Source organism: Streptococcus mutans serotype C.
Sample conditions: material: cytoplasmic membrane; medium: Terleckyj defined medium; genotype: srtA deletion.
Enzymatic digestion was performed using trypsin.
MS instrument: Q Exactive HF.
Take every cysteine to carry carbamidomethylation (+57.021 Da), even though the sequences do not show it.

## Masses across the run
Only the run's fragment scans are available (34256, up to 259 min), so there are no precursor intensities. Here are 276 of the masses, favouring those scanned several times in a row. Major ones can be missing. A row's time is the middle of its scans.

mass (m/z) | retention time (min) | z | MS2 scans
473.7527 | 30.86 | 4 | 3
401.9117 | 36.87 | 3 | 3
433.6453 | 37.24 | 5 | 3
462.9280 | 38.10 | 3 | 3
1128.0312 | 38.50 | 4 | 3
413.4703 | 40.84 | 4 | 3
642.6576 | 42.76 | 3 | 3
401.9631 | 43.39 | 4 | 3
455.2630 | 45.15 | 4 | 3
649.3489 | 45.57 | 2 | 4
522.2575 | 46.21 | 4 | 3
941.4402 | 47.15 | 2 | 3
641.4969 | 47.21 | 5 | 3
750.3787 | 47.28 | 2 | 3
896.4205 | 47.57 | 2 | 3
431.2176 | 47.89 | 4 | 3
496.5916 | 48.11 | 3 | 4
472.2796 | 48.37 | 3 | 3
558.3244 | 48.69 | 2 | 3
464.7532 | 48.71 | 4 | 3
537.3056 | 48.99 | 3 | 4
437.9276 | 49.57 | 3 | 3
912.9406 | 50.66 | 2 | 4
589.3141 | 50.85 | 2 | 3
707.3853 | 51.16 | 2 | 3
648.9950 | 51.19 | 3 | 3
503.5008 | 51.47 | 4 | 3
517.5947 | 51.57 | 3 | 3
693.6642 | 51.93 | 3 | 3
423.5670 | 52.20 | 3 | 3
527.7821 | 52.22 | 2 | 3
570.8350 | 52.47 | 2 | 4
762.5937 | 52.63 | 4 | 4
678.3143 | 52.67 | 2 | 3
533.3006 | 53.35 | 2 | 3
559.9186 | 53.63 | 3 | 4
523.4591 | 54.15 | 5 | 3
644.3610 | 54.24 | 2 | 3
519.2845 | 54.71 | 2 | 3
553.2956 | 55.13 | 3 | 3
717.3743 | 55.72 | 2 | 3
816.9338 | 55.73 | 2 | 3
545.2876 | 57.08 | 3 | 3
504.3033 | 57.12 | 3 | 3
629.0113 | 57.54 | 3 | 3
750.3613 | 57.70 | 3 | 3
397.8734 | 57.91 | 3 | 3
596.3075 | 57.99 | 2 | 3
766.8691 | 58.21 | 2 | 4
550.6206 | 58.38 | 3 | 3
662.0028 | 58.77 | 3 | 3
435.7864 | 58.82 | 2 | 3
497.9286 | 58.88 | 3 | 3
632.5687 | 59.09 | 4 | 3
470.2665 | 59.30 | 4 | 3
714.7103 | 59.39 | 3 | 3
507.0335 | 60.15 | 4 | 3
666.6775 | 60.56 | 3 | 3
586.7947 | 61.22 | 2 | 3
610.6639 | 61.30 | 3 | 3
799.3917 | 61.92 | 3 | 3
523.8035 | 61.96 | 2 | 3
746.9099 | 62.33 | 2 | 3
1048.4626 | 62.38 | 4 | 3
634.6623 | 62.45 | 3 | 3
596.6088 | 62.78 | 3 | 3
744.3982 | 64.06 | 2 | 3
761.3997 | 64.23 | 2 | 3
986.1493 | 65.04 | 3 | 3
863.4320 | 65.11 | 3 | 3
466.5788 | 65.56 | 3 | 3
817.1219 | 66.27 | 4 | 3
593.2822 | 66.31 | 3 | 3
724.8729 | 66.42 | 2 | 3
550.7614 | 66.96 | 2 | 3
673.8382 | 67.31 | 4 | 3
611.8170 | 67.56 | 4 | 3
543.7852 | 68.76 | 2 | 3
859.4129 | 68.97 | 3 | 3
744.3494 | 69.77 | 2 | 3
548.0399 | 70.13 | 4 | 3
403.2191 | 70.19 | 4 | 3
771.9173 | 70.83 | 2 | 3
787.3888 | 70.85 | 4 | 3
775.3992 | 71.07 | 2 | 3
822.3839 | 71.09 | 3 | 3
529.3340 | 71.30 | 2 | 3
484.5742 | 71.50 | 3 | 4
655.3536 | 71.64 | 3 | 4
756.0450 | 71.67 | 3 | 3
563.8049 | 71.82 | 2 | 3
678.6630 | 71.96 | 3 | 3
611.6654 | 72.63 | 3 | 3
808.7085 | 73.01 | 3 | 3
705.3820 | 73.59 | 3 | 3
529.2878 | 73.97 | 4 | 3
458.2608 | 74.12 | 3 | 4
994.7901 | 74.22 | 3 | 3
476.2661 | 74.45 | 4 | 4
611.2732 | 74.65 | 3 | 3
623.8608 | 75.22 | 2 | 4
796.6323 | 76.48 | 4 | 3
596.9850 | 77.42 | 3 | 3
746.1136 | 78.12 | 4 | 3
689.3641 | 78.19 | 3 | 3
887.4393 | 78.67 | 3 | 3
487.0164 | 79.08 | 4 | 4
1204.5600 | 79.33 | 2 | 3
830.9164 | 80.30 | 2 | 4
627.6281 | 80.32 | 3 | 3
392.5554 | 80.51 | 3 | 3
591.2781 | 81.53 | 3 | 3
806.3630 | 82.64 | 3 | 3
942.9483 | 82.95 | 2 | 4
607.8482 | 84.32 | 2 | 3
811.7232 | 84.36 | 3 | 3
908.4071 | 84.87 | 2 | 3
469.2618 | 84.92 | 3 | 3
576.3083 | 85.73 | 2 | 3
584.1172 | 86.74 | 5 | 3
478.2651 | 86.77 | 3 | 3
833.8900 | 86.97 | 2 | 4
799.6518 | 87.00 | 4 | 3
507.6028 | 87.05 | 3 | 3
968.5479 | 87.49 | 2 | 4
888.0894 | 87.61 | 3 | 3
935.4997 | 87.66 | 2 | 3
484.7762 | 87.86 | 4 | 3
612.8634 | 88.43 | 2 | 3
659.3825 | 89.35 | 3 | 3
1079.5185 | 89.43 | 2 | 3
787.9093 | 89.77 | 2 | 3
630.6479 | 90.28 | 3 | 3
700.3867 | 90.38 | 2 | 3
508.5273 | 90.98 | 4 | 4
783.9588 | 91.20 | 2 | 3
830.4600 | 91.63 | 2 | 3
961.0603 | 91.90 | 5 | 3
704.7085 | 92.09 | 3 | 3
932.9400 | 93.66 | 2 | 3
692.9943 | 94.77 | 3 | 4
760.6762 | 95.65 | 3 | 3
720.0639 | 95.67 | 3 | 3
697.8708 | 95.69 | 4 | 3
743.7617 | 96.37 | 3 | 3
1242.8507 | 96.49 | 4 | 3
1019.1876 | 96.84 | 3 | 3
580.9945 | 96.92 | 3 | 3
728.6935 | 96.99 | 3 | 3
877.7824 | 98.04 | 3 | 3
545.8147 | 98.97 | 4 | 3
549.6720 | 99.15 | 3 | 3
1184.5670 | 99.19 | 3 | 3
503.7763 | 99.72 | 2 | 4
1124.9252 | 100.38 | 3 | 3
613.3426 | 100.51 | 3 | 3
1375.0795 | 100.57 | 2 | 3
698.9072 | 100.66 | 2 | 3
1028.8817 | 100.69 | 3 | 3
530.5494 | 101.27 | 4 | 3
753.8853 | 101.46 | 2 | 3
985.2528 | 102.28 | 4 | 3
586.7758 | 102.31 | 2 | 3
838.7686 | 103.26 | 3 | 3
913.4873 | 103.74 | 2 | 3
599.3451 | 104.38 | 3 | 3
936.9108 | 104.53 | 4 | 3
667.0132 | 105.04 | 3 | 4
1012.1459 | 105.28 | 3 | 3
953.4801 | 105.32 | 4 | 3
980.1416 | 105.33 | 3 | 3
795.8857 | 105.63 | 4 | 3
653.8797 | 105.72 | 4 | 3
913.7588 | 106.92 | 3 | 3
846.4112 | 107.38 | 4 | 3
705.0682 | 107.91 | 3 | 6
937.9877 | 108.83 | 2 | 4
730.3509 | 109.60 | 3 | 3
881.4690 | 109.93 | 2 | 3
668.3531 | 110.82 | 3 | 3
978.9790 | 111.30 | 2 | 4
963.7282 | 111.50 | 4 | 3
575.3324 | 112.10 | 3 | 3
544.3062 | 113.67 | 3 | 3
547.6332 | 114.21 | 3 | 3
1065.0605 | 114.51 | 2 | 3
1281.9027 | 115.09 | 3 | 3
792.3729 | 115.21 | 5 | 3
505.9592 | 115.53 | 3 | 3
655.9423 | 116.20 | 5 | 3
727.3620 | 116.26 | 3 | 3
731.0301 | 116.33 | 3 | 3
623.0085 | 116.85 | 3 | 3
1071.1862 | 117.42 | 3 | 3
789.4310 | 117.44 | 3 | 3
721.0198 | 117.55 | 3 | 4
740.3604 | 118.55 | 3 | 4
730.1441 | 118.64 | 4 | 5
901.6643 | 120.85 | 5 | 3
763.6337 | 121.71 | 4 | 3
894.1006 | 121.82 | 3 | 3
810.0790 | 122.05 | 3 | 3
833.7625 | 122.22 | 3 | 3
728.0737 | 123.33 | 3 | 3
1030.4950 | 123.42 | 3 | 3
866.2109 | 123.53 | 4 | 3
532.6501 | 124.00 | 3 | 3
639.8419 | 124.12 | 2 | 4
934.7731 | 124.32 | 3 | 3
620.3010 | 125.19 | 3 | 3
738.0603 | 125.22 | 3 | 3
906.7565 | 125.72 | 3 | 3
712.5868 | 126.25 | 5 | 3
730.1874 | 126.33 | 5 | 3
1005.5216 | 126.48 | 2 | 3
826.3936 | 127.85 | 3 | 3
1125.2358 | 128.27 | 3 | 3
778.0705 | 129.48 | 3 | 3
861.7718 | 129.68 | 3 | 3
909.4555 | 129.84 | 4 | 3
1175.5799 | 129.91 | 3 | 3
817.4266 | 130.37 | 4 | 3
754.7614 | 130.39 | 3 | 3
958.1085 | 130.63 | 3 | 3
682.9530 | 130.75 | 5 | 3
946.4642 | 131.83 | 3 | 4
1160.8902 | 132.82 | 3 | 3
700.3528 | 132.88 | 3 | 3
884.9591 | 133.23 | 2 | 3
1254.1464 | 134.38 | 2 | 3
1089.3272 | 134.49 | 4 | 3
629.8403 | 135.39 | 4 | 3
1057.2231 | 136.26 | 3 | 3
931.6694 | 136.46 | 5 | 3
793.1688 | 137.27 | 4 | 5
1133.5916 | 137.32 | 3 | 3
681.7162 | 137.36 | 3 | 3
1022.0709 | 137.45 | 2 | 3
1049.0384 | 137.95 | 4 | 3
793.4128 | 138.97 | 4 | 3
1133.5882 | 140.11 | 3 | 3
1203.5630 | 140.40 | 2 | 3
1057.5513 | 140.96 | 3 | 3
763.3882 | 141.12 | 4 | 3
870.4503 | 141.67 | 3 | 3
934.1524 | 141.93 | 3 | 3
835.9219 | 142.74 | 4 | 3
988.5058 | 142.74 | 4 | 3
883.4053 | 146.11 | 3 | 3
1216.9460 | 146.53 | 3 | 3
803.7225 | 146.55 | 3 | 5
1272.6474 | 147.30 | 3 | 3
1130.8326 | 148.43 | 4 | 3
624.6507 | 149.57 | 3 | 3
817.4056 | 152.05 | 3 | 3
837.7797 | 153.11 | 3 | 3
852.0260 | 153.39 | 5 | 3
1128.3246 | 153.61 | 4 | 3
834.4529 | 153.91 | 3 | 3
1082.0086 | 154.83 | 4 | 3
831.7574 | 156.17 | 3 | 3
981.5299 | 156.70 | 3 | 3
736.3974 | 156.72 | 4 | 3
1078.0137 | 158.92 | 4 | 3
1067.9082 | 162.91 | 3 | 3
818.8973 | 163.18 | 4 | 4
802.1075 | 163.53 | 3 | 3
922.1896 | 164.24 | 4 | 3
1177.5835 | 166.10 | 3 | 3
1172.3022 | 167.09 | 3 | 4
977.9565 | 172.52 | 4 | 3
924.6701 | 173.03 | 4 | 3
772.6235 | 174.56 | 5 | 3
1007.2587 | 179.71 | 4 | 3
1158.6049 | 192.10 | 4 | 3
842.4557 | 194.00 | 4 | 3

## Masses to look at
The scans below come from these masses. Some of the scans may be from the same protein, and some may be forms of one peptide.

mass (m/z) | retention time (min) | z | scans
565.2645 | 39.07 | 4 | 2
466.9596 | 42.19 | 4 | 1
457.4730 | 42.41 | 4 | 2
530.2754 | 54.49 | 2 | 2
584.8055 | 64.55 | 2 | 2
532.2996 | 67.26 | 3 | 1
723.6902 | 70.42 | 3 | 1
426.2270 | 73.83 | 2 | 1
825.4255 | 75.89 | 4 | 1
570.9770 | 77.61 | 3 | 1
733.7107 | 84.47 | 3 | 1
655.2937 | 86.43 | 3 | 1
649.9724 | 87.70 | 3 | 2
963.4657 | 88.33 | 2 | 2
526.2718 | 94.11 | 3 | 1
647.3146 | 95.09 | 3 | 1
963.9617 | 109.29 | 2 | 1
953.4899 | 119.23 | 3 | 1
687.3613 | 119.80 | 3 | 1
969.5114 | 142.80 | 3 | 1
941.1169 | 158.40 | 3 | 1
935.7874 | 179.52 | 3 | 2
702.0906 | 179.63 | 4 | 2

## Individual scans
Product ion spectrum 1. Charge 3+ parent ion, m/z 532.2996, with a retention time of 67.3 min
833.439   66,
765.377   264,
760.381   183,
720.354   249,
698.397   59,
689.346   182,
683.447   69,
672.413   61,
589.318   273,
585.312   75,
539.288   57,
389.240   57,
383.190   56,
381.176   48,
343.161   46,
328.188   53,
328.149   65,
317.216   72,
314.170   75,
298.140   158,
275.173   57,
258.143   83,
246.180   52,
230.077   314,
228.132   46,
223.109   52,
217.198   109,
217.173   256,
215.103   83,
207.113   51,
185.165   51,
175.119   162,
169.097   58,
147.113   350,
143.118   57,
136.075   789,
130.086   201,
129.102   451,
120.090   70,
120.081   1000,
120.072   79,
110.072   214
Peptide call: KLNITLFPETYQK
Est. probability: 0.90
Identified fragments:
120.081 → imm F
136.075 → imm Y
129.102 → y1-H2O
147.113 → y1
765.377 → y6
130.086 → y1-NH3
258.143 → y2-NH3
683.447 → b6
328.149 → int. PET
539.288 → y4
275.173 → y2
383.190 → y6++

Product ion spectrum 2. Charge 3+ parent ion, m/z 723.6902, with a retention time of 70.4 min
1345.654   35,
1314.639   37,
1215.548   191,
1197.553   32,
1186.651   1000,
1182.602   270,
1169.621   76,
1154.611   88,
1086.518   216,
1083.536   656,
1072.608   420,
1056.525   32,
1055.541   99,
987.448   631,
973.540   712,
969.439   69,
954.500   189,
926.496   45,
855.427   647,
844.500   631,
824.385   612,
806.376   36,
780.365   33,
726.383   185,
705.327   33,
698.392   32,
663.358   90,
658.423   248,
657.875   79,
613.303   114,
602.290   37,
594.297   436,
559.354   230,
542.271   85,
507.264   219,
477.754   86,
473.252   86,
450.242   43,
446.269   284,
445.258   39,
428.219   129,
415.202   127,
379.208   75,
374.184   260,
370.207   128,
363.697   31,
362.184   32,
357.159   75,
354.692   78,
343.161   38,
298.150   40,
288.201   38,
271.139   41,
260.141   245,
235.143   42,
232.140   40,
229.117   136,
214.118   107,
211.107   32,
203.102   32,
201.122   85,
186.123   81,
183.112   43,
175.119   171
Peptide call: SRGNPTLEVEVYTESGAFGR
Est. probability: 0.99
Identified fragments:
1083.536 → b10
855.427 → b8
987.448 → y9
824.385 → y8
594.297 → y6
1182.602 → b11
507.264 → y5
1086.518 → y10
1215.548 → y11
954.500 → b9
726.383 → b7
175.119 → y1
229.117 → int. EV
428.219 → b8++
415.202 → b4
613.303 → b6
1055.541 → a10
1154.611 → a11
477.754 → b9++
542.271 → b10++
201.122 → int. EV-CO
354.692 → b7-H2O++
379.208 → y3
969.439 → y9-H2O
926.496 → a9
450.242 → y4
232.140 → y2
298.150 → b6-H2O++
1314.639 → y12
806.376 → y8-H2O
1345.654 → b12
705.327 → y7-H2O
1197.553 → y11-H2O
362.184 → y3-NH3
698.392 → a7
211.107 → int. EV-H2O
363.697 → b7++

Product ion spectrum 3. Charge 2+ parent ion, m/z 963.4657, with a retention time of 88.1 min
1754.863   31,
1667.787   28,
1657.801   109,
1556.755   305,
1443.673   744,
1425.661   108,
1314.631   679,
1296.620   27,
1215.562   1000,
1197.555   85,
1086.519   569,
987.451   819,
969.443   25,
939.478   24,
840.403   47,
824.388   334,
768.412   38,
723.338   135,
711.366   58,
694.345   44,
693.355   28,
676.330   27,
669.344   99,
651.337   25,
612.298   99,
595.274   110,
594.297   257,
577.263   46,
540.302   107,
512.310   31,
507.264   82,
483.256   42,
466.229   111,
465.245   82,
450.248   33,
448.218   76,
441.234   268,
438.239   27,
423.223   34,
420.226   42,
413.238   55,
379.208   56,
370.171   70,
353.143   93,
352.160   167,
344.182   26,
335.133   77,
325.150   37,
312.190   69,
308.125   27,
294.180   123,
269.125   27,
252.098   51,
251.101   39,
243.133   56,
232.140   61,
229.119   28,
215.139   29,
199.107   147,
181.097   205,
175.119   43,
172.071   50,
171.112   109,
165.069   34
Relative to scan 2, the neutral mass is about 243.13 Da lighter. The peaks in common include that scan's y4, y5, y6, y8, y9, y10, y11 and y12. Moved by the same mass: scan 2's b4 to 172.071 (b2 here), b6 to 370.171 (b4 here), b7 to 483.256 (b5 here), b8 to 612.298 (b6 here), b9 to 711.366 (b7 here).
Peptide call: GNPTLEVEVYTESGAFGR
Est. probability: 0.99
Identified fragments:
1215.562 → y11
987.451 → y9
1443.673 → y13
1314.631 → y12
1086.519 → y10
824.388 → y8
1556.755 → y14
441.234 → int. PTLE
594.297 → y6
181.097 → int. PT-H2O
352.160 → b4-H2O
199.107 → int. PT
723.338 → y7
294.180 → int. PTL-H2O
466.229 → b5-NH3
595.274 → b6-NH3
171.112 → int. PT-CO
1657.801 → y15
1425.661 → y13-H2O
540.302 → int. PTLEV
612.298 → b6
669.344 → int. PTLEVE
353.143 → b4-NH3
1197.555 → y11-H2O
465.245 → b5-H2O
507.264 → y5
370.171 → b4
312.190 → int. PTL
232.140 → y2
711.366 → b7
379.208 → y3
243.133 → int. LE
252.098 → b3-NH3
172.071 → b2
840.403 → b8
694.345 → b7-NH3
175.119 → y1
483.256 → b5
450.248 → y4
1754.863 → y16
215.139 → int. TL
229.119 → int. EV
693.355 → b7-H2O
1296.620 → y12-H2O
269.125 → b3
344.182 → int. TLE
969.443 → y9-H2O
939.478 → b9

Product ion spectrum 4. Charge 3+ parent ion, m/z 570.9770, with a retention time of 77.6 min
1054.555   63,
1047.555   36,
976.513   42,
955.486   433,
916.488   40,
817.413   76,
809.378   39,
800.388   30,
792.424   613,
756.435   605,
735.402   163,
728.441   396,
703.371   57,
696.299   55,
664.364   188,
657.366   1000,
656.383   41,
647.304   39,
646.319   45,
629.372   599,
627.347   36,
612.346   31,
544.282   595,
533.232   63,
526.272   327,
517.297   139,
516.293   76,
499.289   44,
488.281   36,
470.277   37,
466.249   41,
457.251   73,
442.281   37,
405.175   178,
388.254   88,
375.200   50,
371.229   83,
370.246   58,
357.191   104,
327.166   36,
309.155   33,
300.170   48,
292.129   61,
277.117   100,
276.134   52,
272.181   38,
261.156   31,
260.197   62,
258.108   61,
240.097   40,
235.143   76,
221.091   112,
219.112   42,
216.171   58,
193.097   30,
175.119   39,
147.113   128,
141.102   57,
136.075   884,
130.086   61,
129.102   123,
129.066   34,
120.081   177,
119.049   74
Peptide call: RGTAASIVYGAFEQIK
Est. probability: 0.99
Identified fragments:
657.366 → b7
136.075 → imm Y
792.424 → y7
756.435 → b8
629.372 → a7
544.282 → b6
955.486 → y8
728.441 → a8
526.272 → b6-H2O
664.364 → y5
405.175 → int. FEQ
120.081 → imm F
735.402 → y6
517.297 → y4
147.113 → y1
129.102 → y1-H2O
221.091 → int. YG
277.117 → int. FE
388.254 → y3
371.229 → y3-NH3
457.251 → b5
1054.555 → y9
260.197 → y2
130.086 → y1-NH3
258.108 → int. EQ
292.129 → int. YGA
370.246 → y3-H2O
276.134 → int. GAF
499.289 → y4-H2O
219.112 → int. AF
976.513 → b10
240.097 → int. EQ-H2O
1047.555 → b11
129.066 → int. GA
193.097 → int. YG-CO

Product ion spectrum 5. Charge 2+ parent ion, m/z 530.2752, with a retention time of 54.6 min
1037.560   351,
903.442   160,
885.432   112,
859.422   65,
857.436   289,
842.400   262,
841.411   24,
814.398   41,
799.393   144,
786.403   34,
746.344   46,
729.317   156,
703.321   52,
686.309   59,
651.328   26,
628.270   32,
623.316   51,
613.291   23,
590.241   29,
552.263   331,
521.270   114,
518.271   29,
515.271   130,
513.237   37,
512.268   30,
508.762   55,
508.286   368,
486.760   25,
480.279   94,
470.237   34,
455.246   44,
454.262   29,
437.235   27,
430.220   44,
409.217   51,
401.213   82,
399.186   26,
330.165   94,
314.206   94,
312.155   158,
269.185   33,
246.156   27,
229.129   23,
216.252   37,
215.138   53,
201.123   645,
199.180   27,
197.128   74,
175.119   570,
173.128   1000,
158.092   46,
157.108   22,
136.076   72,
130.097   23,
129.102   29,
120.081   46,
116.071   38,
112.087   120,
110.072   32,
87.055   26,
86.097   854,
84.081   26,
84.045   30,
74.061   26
Peptide call: none found

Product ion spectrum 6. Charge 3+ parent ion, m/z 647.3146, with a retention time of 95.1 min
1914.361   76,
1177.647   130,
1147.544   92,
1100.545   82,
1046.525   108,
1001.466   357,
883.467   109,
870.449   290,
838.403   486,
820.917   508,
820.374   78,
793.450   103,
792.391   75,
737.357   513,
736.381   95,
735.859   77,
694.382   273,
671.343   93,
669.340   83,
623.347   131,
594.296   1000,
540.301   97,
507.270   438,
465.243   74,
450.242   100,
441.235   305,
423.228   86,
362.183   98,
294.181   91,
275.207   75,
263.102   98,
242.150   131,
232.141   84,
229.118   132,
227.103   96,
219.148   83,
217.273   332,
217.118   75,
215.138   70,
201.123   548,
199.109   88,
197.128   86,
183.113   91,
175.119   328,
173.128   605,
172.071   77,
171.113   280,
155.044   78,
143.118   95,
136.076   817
Compared with scan 3, this peptide measures about 14.01 Da heavier. The peaks in common include that scan's b2, y1, y2, y4, y5 and y6. Moved by the same mass: that scan's y7 to 737.357, y8 to 838.403, y9 to 1001.466, y10 to 1100.545.
Peptide call: GNPTLEVEVYTE(me)SGAFGR
Est. probability: 0.90
Identified fragments:
594.296 → y6
136.076 → imm Y
201.123 → int. EV-CO
737.357 → y7
838.403 → y8
507.270 → y5
1001.466 → y9
175.119 → y1
441.235 → int. PTLE
171.113 → int. PT-CO
229.118 → int. EV
450.242 → y4
362.183 → y3-NH3
540.301 → int. PTLEV
199.109 → int. PT
197.128 → int. TL-H2O
232.141 → y2
669.340 → int. PTLEVE
1100.545 → y10
155.044 → b2-NH3
172.071 → b2
217.118 → y4-NH3++
465.243 → b5-H2O
215.138 → int. TL

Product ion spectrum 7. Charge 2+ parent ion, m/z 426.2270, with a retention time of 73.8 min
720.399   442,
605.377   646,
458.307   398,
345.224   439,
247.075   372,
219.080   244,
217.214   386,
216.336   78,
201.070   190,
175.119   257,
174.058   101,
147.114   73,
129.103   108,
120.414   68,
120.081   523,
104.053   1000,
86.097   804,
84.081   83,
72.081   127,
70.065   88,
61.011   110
Peptide call: MDFLGLR
Est. probability: 0.99
Identified fragments:
104.053 → imm M
86.097 → imm L/I
605.377 → y5
120.081 → imm F
720.399 → y6
345.224 → y3
458.307 → y4
247.075 → b2
175.119 → y1
219.080 → a2

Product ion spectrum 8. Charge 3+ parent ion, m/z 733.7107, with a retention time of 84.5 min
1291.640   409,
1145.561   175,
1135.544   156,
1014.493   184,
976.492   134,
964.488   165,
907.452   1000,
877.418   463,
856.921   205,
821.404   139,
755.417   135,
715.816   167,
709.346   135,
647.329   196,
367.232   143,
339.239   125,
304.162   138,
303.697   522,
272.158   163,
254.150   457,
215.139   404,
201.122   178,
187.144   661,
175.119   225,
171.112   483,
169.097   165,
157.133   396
Peptide call: no reliable match

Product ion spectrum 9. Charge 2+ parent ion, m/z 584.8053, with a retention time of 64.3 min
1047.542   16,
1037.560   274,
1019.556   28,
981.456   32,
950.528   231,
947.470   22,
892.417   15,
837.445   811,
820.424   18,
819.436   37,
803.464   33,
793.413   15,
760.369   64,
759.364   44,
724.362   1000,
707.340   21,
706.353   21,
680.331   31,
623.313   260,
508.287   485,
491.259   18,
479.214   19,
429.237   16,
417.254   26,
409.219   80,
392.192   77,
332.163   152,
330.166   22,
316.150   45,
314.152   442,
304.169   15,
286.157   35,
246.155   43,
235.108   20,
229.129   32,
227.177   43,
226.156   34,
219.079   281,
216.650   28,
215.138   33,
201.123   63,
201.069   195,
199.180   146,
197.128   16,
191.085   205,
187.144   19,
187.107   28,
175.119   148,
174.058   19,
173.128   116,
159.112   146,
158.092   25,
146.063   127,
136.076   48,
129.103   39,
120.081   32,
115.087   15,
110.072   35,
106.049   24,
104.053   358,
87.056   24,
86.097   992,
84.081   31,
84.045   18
Peptide call: MSIITDVYAR
Est. probability: 0.99
Identified fragments:
724.362 → y6
86.097 → imm L/I
837.445 → y7
508.287 → y4
314.152 → b3-H2O
104.053 → imm M
219.079 → b2
1037.560 → y9
623.313 → y5
950.528 → y8
191.085 → a2
201.069 → b2-H2O
332.163 → b3
175.119 → y1
199.180 → int. II-CO
173.128 → int. SI-CO
409.219 → y3
392.192 → y3-NH3
201.123 → int. SI
136.076 → imm Y
316.150 → int. TDV
227.177 → int. II
246.155 → y2
819.436 → y7-H2O
215.138 → int. IT
229.129 → y2-NH3
1019.556 → y9-H2O
158.092 → y1-NH3
330.166 → int. ITD
706.353 → y6-H2O
707.340 → y6-NH3
235.108 → int. YA
479.214 → int. TDVY
187.144 → int. IT-CO
491.259 → y4-NH3
820.424 → y7-NH3
429.237 → int. ITDV
197.128 → int. IT-H2O
304.169 → a3

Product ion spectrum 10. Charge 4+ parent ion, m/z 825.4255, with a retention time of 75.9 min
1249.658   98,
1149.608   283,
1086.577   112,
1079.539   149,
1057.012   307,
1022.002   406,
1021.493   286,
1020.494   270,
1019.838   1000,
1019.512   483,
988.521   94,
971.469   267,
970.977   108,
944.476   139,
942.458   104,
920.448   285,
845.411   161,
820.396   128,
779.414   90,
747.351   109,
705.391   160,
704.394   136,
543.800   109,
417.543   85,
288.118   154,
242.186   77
Peptide call: IKPSRFEEVVATTSLNRPGASDYTENFIR picked at isotope +1
Est. probability: 0.90
Identified fragments:
1019.838 → y27+++ M+1
1019.512 → y27+++
1022.002 → y18++ M+1
1057.012 → y19++
1021.493 → y18++
920.448 → y16++
820.396 → y14++
1086.577 → b9
543.800 → b9++
970.977 → y17++
942.458 → y7
779.414 → y6
242.186 → b2

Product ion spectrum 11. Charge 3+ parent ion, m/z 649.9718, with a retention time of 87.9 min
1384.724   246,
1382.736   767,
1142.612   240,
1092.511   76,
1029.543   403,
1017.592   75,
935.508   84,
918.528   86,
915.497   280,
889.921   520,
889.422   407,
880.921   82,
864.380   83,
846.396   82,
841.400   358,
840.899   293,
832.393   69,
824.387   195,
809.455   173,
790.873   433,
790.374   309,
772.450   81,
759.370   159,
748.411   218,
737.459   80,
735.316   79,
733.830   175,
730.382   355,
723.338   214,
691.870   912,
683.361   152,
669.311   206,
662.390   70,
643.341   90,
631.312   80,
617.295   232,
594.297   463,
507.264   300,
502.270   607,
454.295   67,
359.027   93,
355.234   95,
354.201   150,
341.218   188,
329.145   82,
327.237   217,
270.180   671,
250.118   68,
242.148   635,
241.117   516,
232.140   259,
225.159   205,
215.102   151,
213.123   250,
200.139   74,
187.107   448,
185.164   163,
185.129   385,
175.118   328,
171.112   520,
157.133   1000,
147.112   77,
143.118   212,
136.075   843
Peptide call: GNPTLEVEVYTESGAFGR with a sodium ion in place of a proton (+21.982 Da) (unlocalised)
Est. probability: 0.40
Identified fragments:
136.075 → imm Y
594.297 → y6
175.118 → y1
507.264 → y5
232.140 → y2
723.338 → y7
824.387 → y8

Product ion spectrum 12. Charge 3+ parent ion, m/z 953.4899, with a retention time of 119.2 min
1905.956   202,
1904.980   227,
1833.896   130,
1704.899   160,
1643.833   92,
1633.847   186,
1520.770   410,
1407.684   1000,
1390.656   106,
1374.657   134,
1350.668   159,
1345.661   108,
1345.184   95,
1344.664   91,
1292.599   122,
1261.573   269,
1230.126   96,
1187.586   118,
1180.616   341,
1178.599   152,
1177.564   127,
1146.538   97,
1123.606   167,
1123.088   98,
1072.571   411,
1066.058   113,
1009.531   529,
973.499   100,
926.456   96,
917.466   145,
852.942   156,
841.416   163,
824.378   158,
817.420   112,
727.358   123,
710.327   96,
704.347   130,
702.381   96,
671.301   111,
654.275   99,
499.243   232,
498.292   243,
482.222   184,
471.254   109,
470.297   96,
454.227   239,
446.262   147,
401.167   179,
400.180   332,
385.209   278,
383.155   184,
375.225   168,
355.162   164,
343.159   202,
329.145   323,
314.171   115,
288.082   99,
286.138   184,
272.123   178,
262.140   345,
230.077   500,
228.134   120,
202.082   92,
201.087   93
Peptide call: AVDNVN(deam)NIIAEALIGYDVRDQQAIDK
Est. probability: 0.95
Identified fragments:
1407.684 → y12
1009.531 → y18++
230.077 → int. DN
1072.571 → y9
1520.770 → y13
262.140 → y2
1180.616 → y21++
400.180 → b4
329.145 → int. VDN
385.209 → int. IAEA
499.243 → b5
1904.980 → y17
343.159 → int. N(deam)NI
1633.847 → y14
482.222 → b5-NH3
383.155 → b4-NH3
286.138 → b3
272.123 → int. AEA
375.225 → y3
841.416 → b8
1704.899 → y15
1350.668 → y11
824.378 → b8-NH3
852.942 → y15++
446.262 → y4
917.466 → y16++
704.347 → y12++
228.134 → int. NI
1187.586 → y10
314.171 → int. IAE
1066.058 → y19++
817.420 → y7
471.254 → a5
1390.656 → y12-NH3
973.499 → y8
1123.088 → y20++
1230.126 → y22++
702.381 → y6
201.087 → int. AE
202.082 → int. DN-CO
1344.664 → y24++

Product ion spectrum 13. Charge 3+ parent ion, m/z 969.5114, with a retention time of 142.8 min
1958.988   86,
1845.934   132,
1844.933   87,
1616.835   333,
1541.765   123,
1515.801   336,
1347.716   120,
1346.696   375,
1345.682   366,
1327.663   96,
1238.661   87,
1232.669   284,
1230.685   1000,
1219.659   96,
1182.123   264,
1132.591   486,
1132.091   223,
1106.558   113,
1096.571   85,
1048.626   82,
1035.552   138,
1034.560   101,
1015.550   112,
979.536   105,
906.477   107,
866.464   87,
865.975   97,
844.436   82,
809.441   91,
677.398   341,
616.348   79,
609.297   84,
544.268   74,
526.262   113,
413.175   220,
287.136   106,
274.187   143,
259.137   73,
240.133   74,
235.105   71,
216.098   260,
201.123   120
Peptide call: not identified

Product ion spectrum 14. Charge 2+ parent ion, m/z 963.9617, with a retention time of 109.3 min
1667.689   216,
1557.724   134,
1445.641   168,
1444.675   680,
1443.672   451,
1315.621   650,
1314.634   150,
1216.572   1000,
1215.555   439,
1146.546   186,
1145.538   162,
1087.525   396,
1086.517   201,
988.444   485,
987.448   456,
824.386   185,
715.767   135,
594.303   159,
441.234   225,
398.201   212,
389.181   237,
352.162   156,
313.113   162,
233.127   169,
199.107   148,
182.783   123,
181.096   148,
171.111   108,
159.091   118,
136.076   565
Peptide call: none found

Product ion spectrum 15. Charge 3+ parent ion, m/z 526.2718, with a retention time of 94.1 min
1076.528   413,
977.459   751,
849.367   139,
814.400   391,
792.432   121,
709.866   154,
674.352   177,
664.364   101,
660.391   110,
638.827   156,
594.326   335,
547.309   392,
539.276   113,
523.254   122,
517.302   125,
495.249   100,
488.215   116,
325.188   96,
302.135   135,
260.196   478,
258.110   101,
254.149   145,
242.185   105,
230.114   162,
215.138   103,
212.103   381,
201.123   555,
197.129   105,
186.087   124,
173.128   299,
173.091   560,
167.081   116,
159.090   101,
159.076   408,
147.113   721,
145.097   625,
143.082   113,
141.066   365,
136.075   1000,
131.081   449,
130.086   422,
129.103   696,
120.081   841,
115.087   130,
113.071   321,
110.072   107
Peptide call: GTAASIVYGAFEQIK with a sodium ion in place of a proton (+21.982 Da) (unlocalised)
Est. probability: 0.90
Identified fragments:
136.075 → imm Y
120.081 → imm F
977.459 → y8
147.113 → y1
129.103 → y1-H2O
145.097 → int. TA-CO
173.091 → int. TA
201.123 → int. SI
260.196 → y2
131.081 → a2
130.086 → y1-NH3
1076.528 → y9
159.076 → b2
814.400 → y7
212.103 → b3-H2O
141.066 → b2-H2O
173.128 → int. SI-CO
674.352 → y12++
230.114 → b3
638.827 → y11++
709.866 → y13++
115.087 → int. AA-CO
539.276 → y4
143.082 → int. AA
242.185 → y2-H2O

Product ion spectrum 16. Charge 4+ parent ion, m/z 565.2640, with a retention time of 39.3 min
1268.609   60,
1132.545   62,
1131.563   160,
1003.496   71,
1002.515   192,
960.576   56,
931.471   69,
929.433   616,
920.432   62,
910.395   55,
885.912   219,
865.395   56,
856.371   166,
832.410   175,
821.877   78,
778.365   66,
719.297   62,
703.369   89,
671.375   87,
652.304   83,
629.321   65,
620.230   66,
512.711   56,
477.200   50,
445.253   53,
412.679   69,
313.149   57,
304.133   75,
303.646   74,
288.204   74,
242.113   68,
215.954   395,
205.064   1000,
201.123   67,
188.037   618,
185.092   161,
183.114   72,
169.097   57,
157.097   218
Peptide call: GM(ox)VPSGASTGEHEAVELRDGDK
Est. probability: 0.99
Identified fragments:
205.064 → b2
929.433 → y18++
885.912 → y17++
157.097 → int. PS-CO
1002.515 → y9
832.410 → y7
185.092 → int. PS
1131.563 → y10
703.369 → y6
652.304 → y19+++
821.877 → y15++
304.133 → b3
931.471 → y8
242.113 → int. PSG
778.365 → y14++
920.432 → y18-H2O++
1268.609 → y11
313.149 → int. PSGA

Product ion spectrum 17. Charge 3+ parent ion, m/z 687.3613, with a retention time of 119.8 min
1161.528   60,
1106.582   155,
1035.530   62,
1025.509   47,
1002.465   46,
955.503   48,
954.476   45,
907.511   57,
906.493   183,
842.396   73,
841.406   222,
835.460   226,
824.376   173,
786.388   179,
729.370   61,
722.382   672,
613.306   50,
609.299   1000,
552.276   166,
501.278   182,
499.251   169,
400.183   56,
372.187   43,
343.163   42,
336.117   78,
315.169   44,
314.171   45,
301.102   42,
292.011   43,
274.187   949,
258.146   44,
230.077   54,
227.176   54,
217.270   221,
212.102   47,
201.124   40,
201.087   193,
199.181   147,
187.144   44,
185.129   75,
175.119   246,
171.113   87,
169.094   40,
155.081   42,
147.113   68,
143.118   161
Against scan 12, the neutral mass is about 798.39 Da lighter. The peaks in common include that scan's b4, b5 and b8. Shifted by that mass: scan 12's y8 to 175.119 (y1 here), y9 to 274.187 (y2 here), y11 to 552.276 (y4 here), y12 to 609.299 (y5 here), y13 to 722.382 (y6 here).
Peptide call: AVDNVN(deam)NIIAEALIGYDVR
Est. probability: 0.70
Competing matches: AVDNVNN(deam)IIAEALIGYDVR (confidence 0.30)
These differ only in where the modification sits.
Identified fragments, assuming the first:
609.299 → y5
274.187 → y2
722.382 → y6
175.119 → y1
835.460 → y7
841.406 → b8
201.087 → int. AE
906.493 → y8
824.376 → b8-NH3
499.251 → b5
552.276 → y4
143.118 → a2
1106.582 → y10
199.181 → int. II-CO
171.113 → b2
336.117 → int. GYD
185.129 → int. IA
400.183 → b4
230.077 → int. DN
227.176 → int. II
954.476 → b9
314.171 → int. IAE
258.146 → a3
372.187 → y3-NH3
343.163 → int. N(deam)NI

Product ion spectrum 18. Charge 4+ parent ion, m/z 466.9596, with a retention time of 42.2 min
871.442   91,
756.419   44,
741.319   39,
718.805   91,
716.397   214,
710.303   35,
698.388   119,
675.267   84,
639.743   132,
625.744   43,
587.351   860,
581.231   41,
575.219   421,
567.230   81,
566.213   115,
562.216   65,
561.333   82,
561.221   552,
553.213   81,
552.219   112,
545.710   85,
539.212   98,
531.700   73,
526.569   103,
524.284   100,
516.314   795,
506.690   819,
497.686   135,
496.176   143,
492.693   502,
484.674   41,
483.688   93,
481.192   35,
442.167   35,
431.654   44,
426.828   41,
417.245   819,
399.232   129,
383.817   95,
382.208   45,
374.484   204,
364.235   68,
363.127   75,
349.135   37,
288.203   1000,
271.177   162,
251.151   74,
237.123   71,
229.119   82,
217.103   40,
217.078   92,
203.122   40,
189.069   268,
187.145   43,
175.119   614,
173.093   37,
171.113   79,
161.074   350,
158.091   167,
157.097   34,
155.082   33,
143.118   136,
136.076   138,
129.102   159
Peptide call: GMVPSGASTGEHEAVELR plus a calcium ion in place of two protons (+37.947 Da), site not determined
Est. probability: 0.40
Identified fragments:
288.203 → y2
587.351 → y5
417.245 → y3
516.314 → y4
175.119 → y1
575.219 → b12++
161.074 → a2
189.069 → b2
716.397 → y6
158.091 → y1-NH3
271.177 → y2-NH3
143.118 → int. AV-CO
639.743 → b13++
399.232 → y3-H2O
698.388 → y6-H2O
566.213 → b12-H2O++
526.569 → y15+++
229.119 → int. VE
171.113 → int. AV

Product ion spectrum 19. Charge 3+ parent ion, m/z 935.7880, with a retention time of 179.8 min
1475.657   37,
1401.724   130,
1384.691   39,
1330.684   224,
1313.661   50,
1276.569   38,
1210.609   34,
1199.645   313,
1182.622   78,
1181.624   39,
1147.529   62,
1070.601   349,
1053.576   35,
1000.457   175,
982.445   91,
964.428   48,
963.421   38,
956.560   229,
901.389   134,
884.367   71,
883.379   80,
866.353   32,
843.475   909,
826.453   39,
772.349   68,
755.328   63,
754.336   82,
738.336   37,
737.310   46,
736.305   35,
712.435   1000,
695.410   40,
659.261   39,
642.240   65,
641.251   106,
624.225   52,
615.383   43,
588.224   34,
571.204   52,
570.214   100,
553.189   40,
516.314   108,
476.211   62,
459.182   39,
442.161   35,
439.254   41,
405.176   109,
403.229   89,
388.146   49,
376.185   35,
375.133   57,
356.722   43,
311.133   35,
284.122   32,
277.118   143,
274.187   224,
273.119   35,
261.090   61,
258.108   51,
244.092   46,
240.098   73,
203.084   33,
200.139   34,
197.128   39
Peptide call: EATGNDALEVFEQAMENIMPVLEVR
Est. probability: 0.99
Identified fragments:
712.435 → y6
843.475 → y7
1070.601 → y9
1199.645 → y10
956.560 → y8
274.187 → y2
1330.684 → y11
1000.457 → b10
277.118 → int. FE
901.389 → b9
1401.724 → y12
405.176 → int. FEQ
516.314 → y4
641.251 → b7-H2O
570.214 → b6-H2O
982.445 → b10-H2O
403.229 → y3
754.336 → b8-H2O
883.379 → b9-H2O
1182.622 → y10-NH3
240.098 → int. EQ-H2O
884.367 → b9-NH3
772.349 → b8
642.240 → b7-NH3
1147.529 → b11
476.211 → int. FEQA
261.090 → int. ME
375.133 → int. MEN
571.204 → b6-NH3
258.108 → int. EQ
1313.661 → y11-NH3
388.146 → int. TGND
244.092 → int. EN
615.383 → y5
356.722 → y6++
439.254 → int. PVLE
695.410 → y6-NH3
659.261 → b7
197.128 → int. PV
1181.624 → y10-H2O
826.453 → y7-NH3
1384.691 → y12-NH3
1276.569 → b12
1475.657 → b14
1053.576 → y9-NH3
273.119 → int. TGN
376.185 → int. EVF
588.224 → b6
203.084 → int. AM
284.122 → b3-H2O

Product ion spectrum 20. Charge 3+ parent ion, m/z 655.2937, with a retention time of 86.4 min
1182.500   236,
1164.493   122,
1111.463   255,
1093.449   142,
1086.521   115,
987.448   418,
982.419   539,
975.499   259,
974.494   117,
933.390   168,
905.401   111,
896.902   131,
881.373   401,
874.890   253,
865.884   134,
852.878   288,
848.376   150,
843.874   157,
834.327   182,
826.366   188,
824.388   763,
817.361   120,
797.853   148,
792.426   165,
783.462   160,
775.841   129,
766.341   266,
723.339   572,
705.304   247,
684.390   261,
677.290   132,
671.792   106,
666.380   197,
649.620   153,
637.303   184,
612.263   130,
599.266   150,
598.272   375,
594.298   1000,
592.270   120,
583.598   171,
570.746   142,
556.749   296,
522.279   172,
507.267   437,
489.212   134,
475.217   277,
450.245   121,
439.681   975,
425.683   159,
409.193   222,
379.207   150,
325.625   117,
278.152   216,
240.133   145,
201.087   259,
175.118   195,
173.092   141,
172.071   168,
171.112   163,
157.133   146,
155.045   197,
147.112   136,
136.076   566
Compared with scan 3, the neutral mass is about 37.94 Da heavier. Recurring here: that scan's y3, y4, y5, y6, y7, y8, y9 and y10.
Peptide call: GNPTLEVEVYTESGAFGR, carrying a calcium ion in place of two protons (+37.947 Da) at an undetermined site
Est. probability: 0.90
Identified fragments:
594.298 → y6
824.388 → y8
723.339 → y7
136.076 → imm Y
507.267 → y5
987.448 → y9
598.272 → y16+++
155.045 → b2-NH3
175.118 → y1
172.071 → b2
649.620 → precursor-NH3+++
379.207 → y3
848.376 → y15++
797.853 → y14++
896.902 → y16++
450.245 → y4
1086.521 → y10

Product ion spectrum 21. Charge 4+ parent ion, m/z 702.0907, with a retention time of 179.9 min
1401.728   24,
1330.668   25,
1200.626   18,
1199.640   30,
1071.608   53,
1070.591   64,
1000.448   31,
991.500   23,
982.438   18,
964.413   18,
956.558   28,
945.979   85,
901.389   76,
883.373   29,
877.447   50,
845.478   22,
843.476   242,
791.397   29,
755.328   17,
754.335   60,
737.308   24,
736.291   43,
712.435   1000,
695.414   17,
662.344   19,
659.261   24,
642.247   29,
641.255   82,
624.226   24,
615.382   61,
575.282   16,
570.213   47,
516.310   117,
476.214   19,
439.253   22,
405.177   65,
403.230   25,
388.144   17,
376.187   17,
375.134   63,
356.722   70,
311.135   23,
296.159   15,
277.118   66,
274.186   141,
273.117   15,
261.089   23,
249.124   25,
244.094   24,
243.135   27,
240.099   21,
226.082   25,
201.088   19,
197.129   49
Same neutral mass as scan 19, at another charge and at about the same time. Recurring here: that scan's y6, y6++, y7, y8, y9, y10, y11 and y12.
Peptide call: EATGNDALEVFEQAMENIMPVLEVR
Est. probability: 0.99
Identified fragments:
712.435 → y6
843.476 → y7
274.186 → y2
516.310 → y4
641.255 → b7-H2O
901.389 → b9
356.722 → y6++
277.118 → int. FE
405.177 → int. FEQ
1070.591 → y9
375.134 → int. MEN
615.382 → y5
754.335 → b8-H2O
197.129 → int. PV
570.213 → b6-H2O
1000.448 → b10
1199.640 → y10
642.247 → b7-NH3
883.373 → b9-H2O
956.558 → y8
243.135 → int. LE
1330.668 → y11
226.082 → int. EN-H2O
249.124 → int. FE-CO
403.230 → y3
1401.728 → y12
244.094 → int. EN
659.261 → b7
261.089 → int. ME
439.253 → int. PVLE
201.088 → b2
476.214 → int. FEQA
982.438 → b10-H2O
388.144 → int. TGND
695.414 → y6-NH3
376.187 → int. EVF
755.328 → b8-NH3
273.117 → int. TGN

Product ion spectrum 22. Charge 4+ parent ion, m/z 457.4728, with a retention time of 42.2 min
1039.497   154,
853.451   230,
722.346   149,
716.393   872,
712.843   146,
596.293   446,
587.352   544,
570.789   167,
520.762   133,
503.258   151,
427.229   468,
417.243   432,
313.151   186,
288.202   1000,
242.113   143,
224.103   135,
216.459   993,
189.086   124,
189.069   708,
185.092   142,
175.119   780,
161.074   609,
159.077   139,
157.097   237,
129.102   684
Peptide call: GMVPSGASTGEHEAVELR
Est. probability: 0.99
Identified fragments:
288.202 → y2
716.393 → y6
175.119 → y1
189.069 → b2
161.074 → a2
587.352 → y5
427.229 → y7++
417.243 → y3
157.097 → int. PS-CO
853.451 → y7
313.151 → int. PSGA
570.789 → y10++
712.843 → y14-H2O++
242.113 → int. PSG
185.092 → int. PS
159.077 → int. AS
224.103 → int. PSG-H2O
189.086 → int. ST

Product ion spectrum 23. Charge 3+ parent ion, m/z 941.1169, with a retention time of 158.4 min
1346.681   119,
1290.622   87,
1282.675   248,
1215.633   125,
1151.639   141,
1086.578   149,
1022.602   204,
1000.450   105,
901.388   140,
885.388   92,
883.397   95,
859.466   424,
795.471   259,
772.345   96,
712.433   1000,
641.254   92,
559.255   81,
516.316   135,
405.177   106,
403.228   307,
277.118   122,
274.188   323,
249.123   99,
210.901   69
Relative to scan 19, the neutral mass is about 15.99 Da heavier. Shared peaks include scan 19's b8, b9, b10, y2, y3, y4 and y6. Moved by the same mass: that scan's y7 to 859.466, y9 to 1086.578, y10 to 1215.633, y11 to 1346.681.
Peptide call: EATGNDALEVFEQAMENIM(ox)PVLEVR
Est. probability: 0.90
Identified fragments:
712.433 → y6
859.466 → y7
274.188 → y2
403.228 → y3
795.471 → y7-CH4SO
1282.675 → y11-CH4SO
1022.602 → y9-CH4SO
1086.578 → y9
1151.639 → y10-CH4SO
901.388 → b9
516.316 → y4
1215.633 → y10
277.118 → int. FE
1346.681 → y11
405.177 → int. FEQ
1000.450 → b10
249.123 → int. FE-CO
772.345 → b8
641.254 → b7-H2O

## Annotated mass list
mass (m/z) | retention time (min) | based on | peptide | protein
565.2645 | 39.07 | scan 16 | GM(ox)VPSGASTGEHEAVELRDGDK | eno
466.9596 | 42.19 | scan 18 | GMVPSGASTGEHEAVELR + a calcium ion in place of two protons (+37.947 Da) (site open) (only a guess) | eno, if the peptide is right
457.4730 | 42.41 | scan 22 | GMVPSGASTGEHEAVELR | eno
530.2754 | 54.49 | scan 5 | unknown | -
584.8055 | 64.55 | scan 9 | MSIITDVYAR | eno
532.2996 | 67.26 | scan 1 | KLNITLFPETYQK | DNA polymerase III subunit alpha (A0AAX1K3L9)
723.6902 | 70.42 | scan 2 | SRGNPTLEVEVYTESGAFGR | eno
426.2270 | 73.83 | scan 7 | MDFLGLR | DNA polymerase III subunit alpha (A0AAX1K3L9)
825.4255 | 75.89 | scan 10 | IKPSRFEEVVATTSLNRPGASDYTENFIR picked at isotope +1 | DNA polymerase III subunit alpha (A0AAX1K3L9)
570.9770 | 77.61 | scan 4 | RGTAASIVYGAFEQIK | rpsG
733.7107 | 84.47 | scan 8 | unknown | -
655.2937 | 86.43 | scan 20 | GNPTLEVEVYTESGAFGR plus a calcium ion in place of two protons (+37.947 Da), site not determined | eno
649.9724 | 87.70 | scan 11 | GNPTLEVEVYTESGAFGR with a sodium ion in place of a proton (+21.982 Da); the site is not settled (only a guess) | eno, if the peptide is right
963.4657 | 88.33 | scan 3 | GNPTLEVEVYTESGAFGR | eno
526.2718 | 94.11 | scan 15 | GTAASIVYGAFEQIK + a sodium ion in place of a proton (+21.982 Da) (site open) | rpsG
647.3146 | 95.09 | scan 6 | GNPTLEVEVYTE(me)SGAFGR | eno
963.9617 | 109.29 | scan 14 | unknown | -
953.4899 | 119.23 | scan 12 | AVDNVN(deam)NIIAEALIGYDVRDQQAIDK | eno
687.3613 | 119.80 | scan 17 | AVDNVN(deam)NIIAEALIGYDVR (site uncertain) | eno
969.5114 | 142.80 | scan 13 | unknown | -
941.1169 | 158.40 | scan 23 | EATGNDALEVFEQAMENIM(ox)PVLEVR | rpsG
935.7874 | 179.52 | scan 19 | EATGNDALEVFEQAMENIMPVLEVR | rpsG
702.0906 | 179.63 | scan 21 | EATGNDALEVFEQAMENIMPVLEVR | rpsG

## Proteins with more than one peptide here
- Scans 1, 7 and 10: 3 peptides of DNA polymerase III subunit alpha (IGS65_002345, A0AAX1K3L9). These scans cover residues 489-495, 554-582 and 919-931 of its 1034 residues.
- Scans 2, 3, 6, 9, 12, 16, 17, 20 and 22: 7 peptides of Enolase (eno, Q8DTS9). These scans cover residues 1-10, 15-56 and 67-92 of its 432 residues. Scans 11 and 18 may belong here too.
- Scans 4, 15, 19, 21 and 23: 3 peptides of Small ribosomal subunit protein uS7 (rpsG, Q8DVV5). These scans cover residues 36-76 of its 156 residues.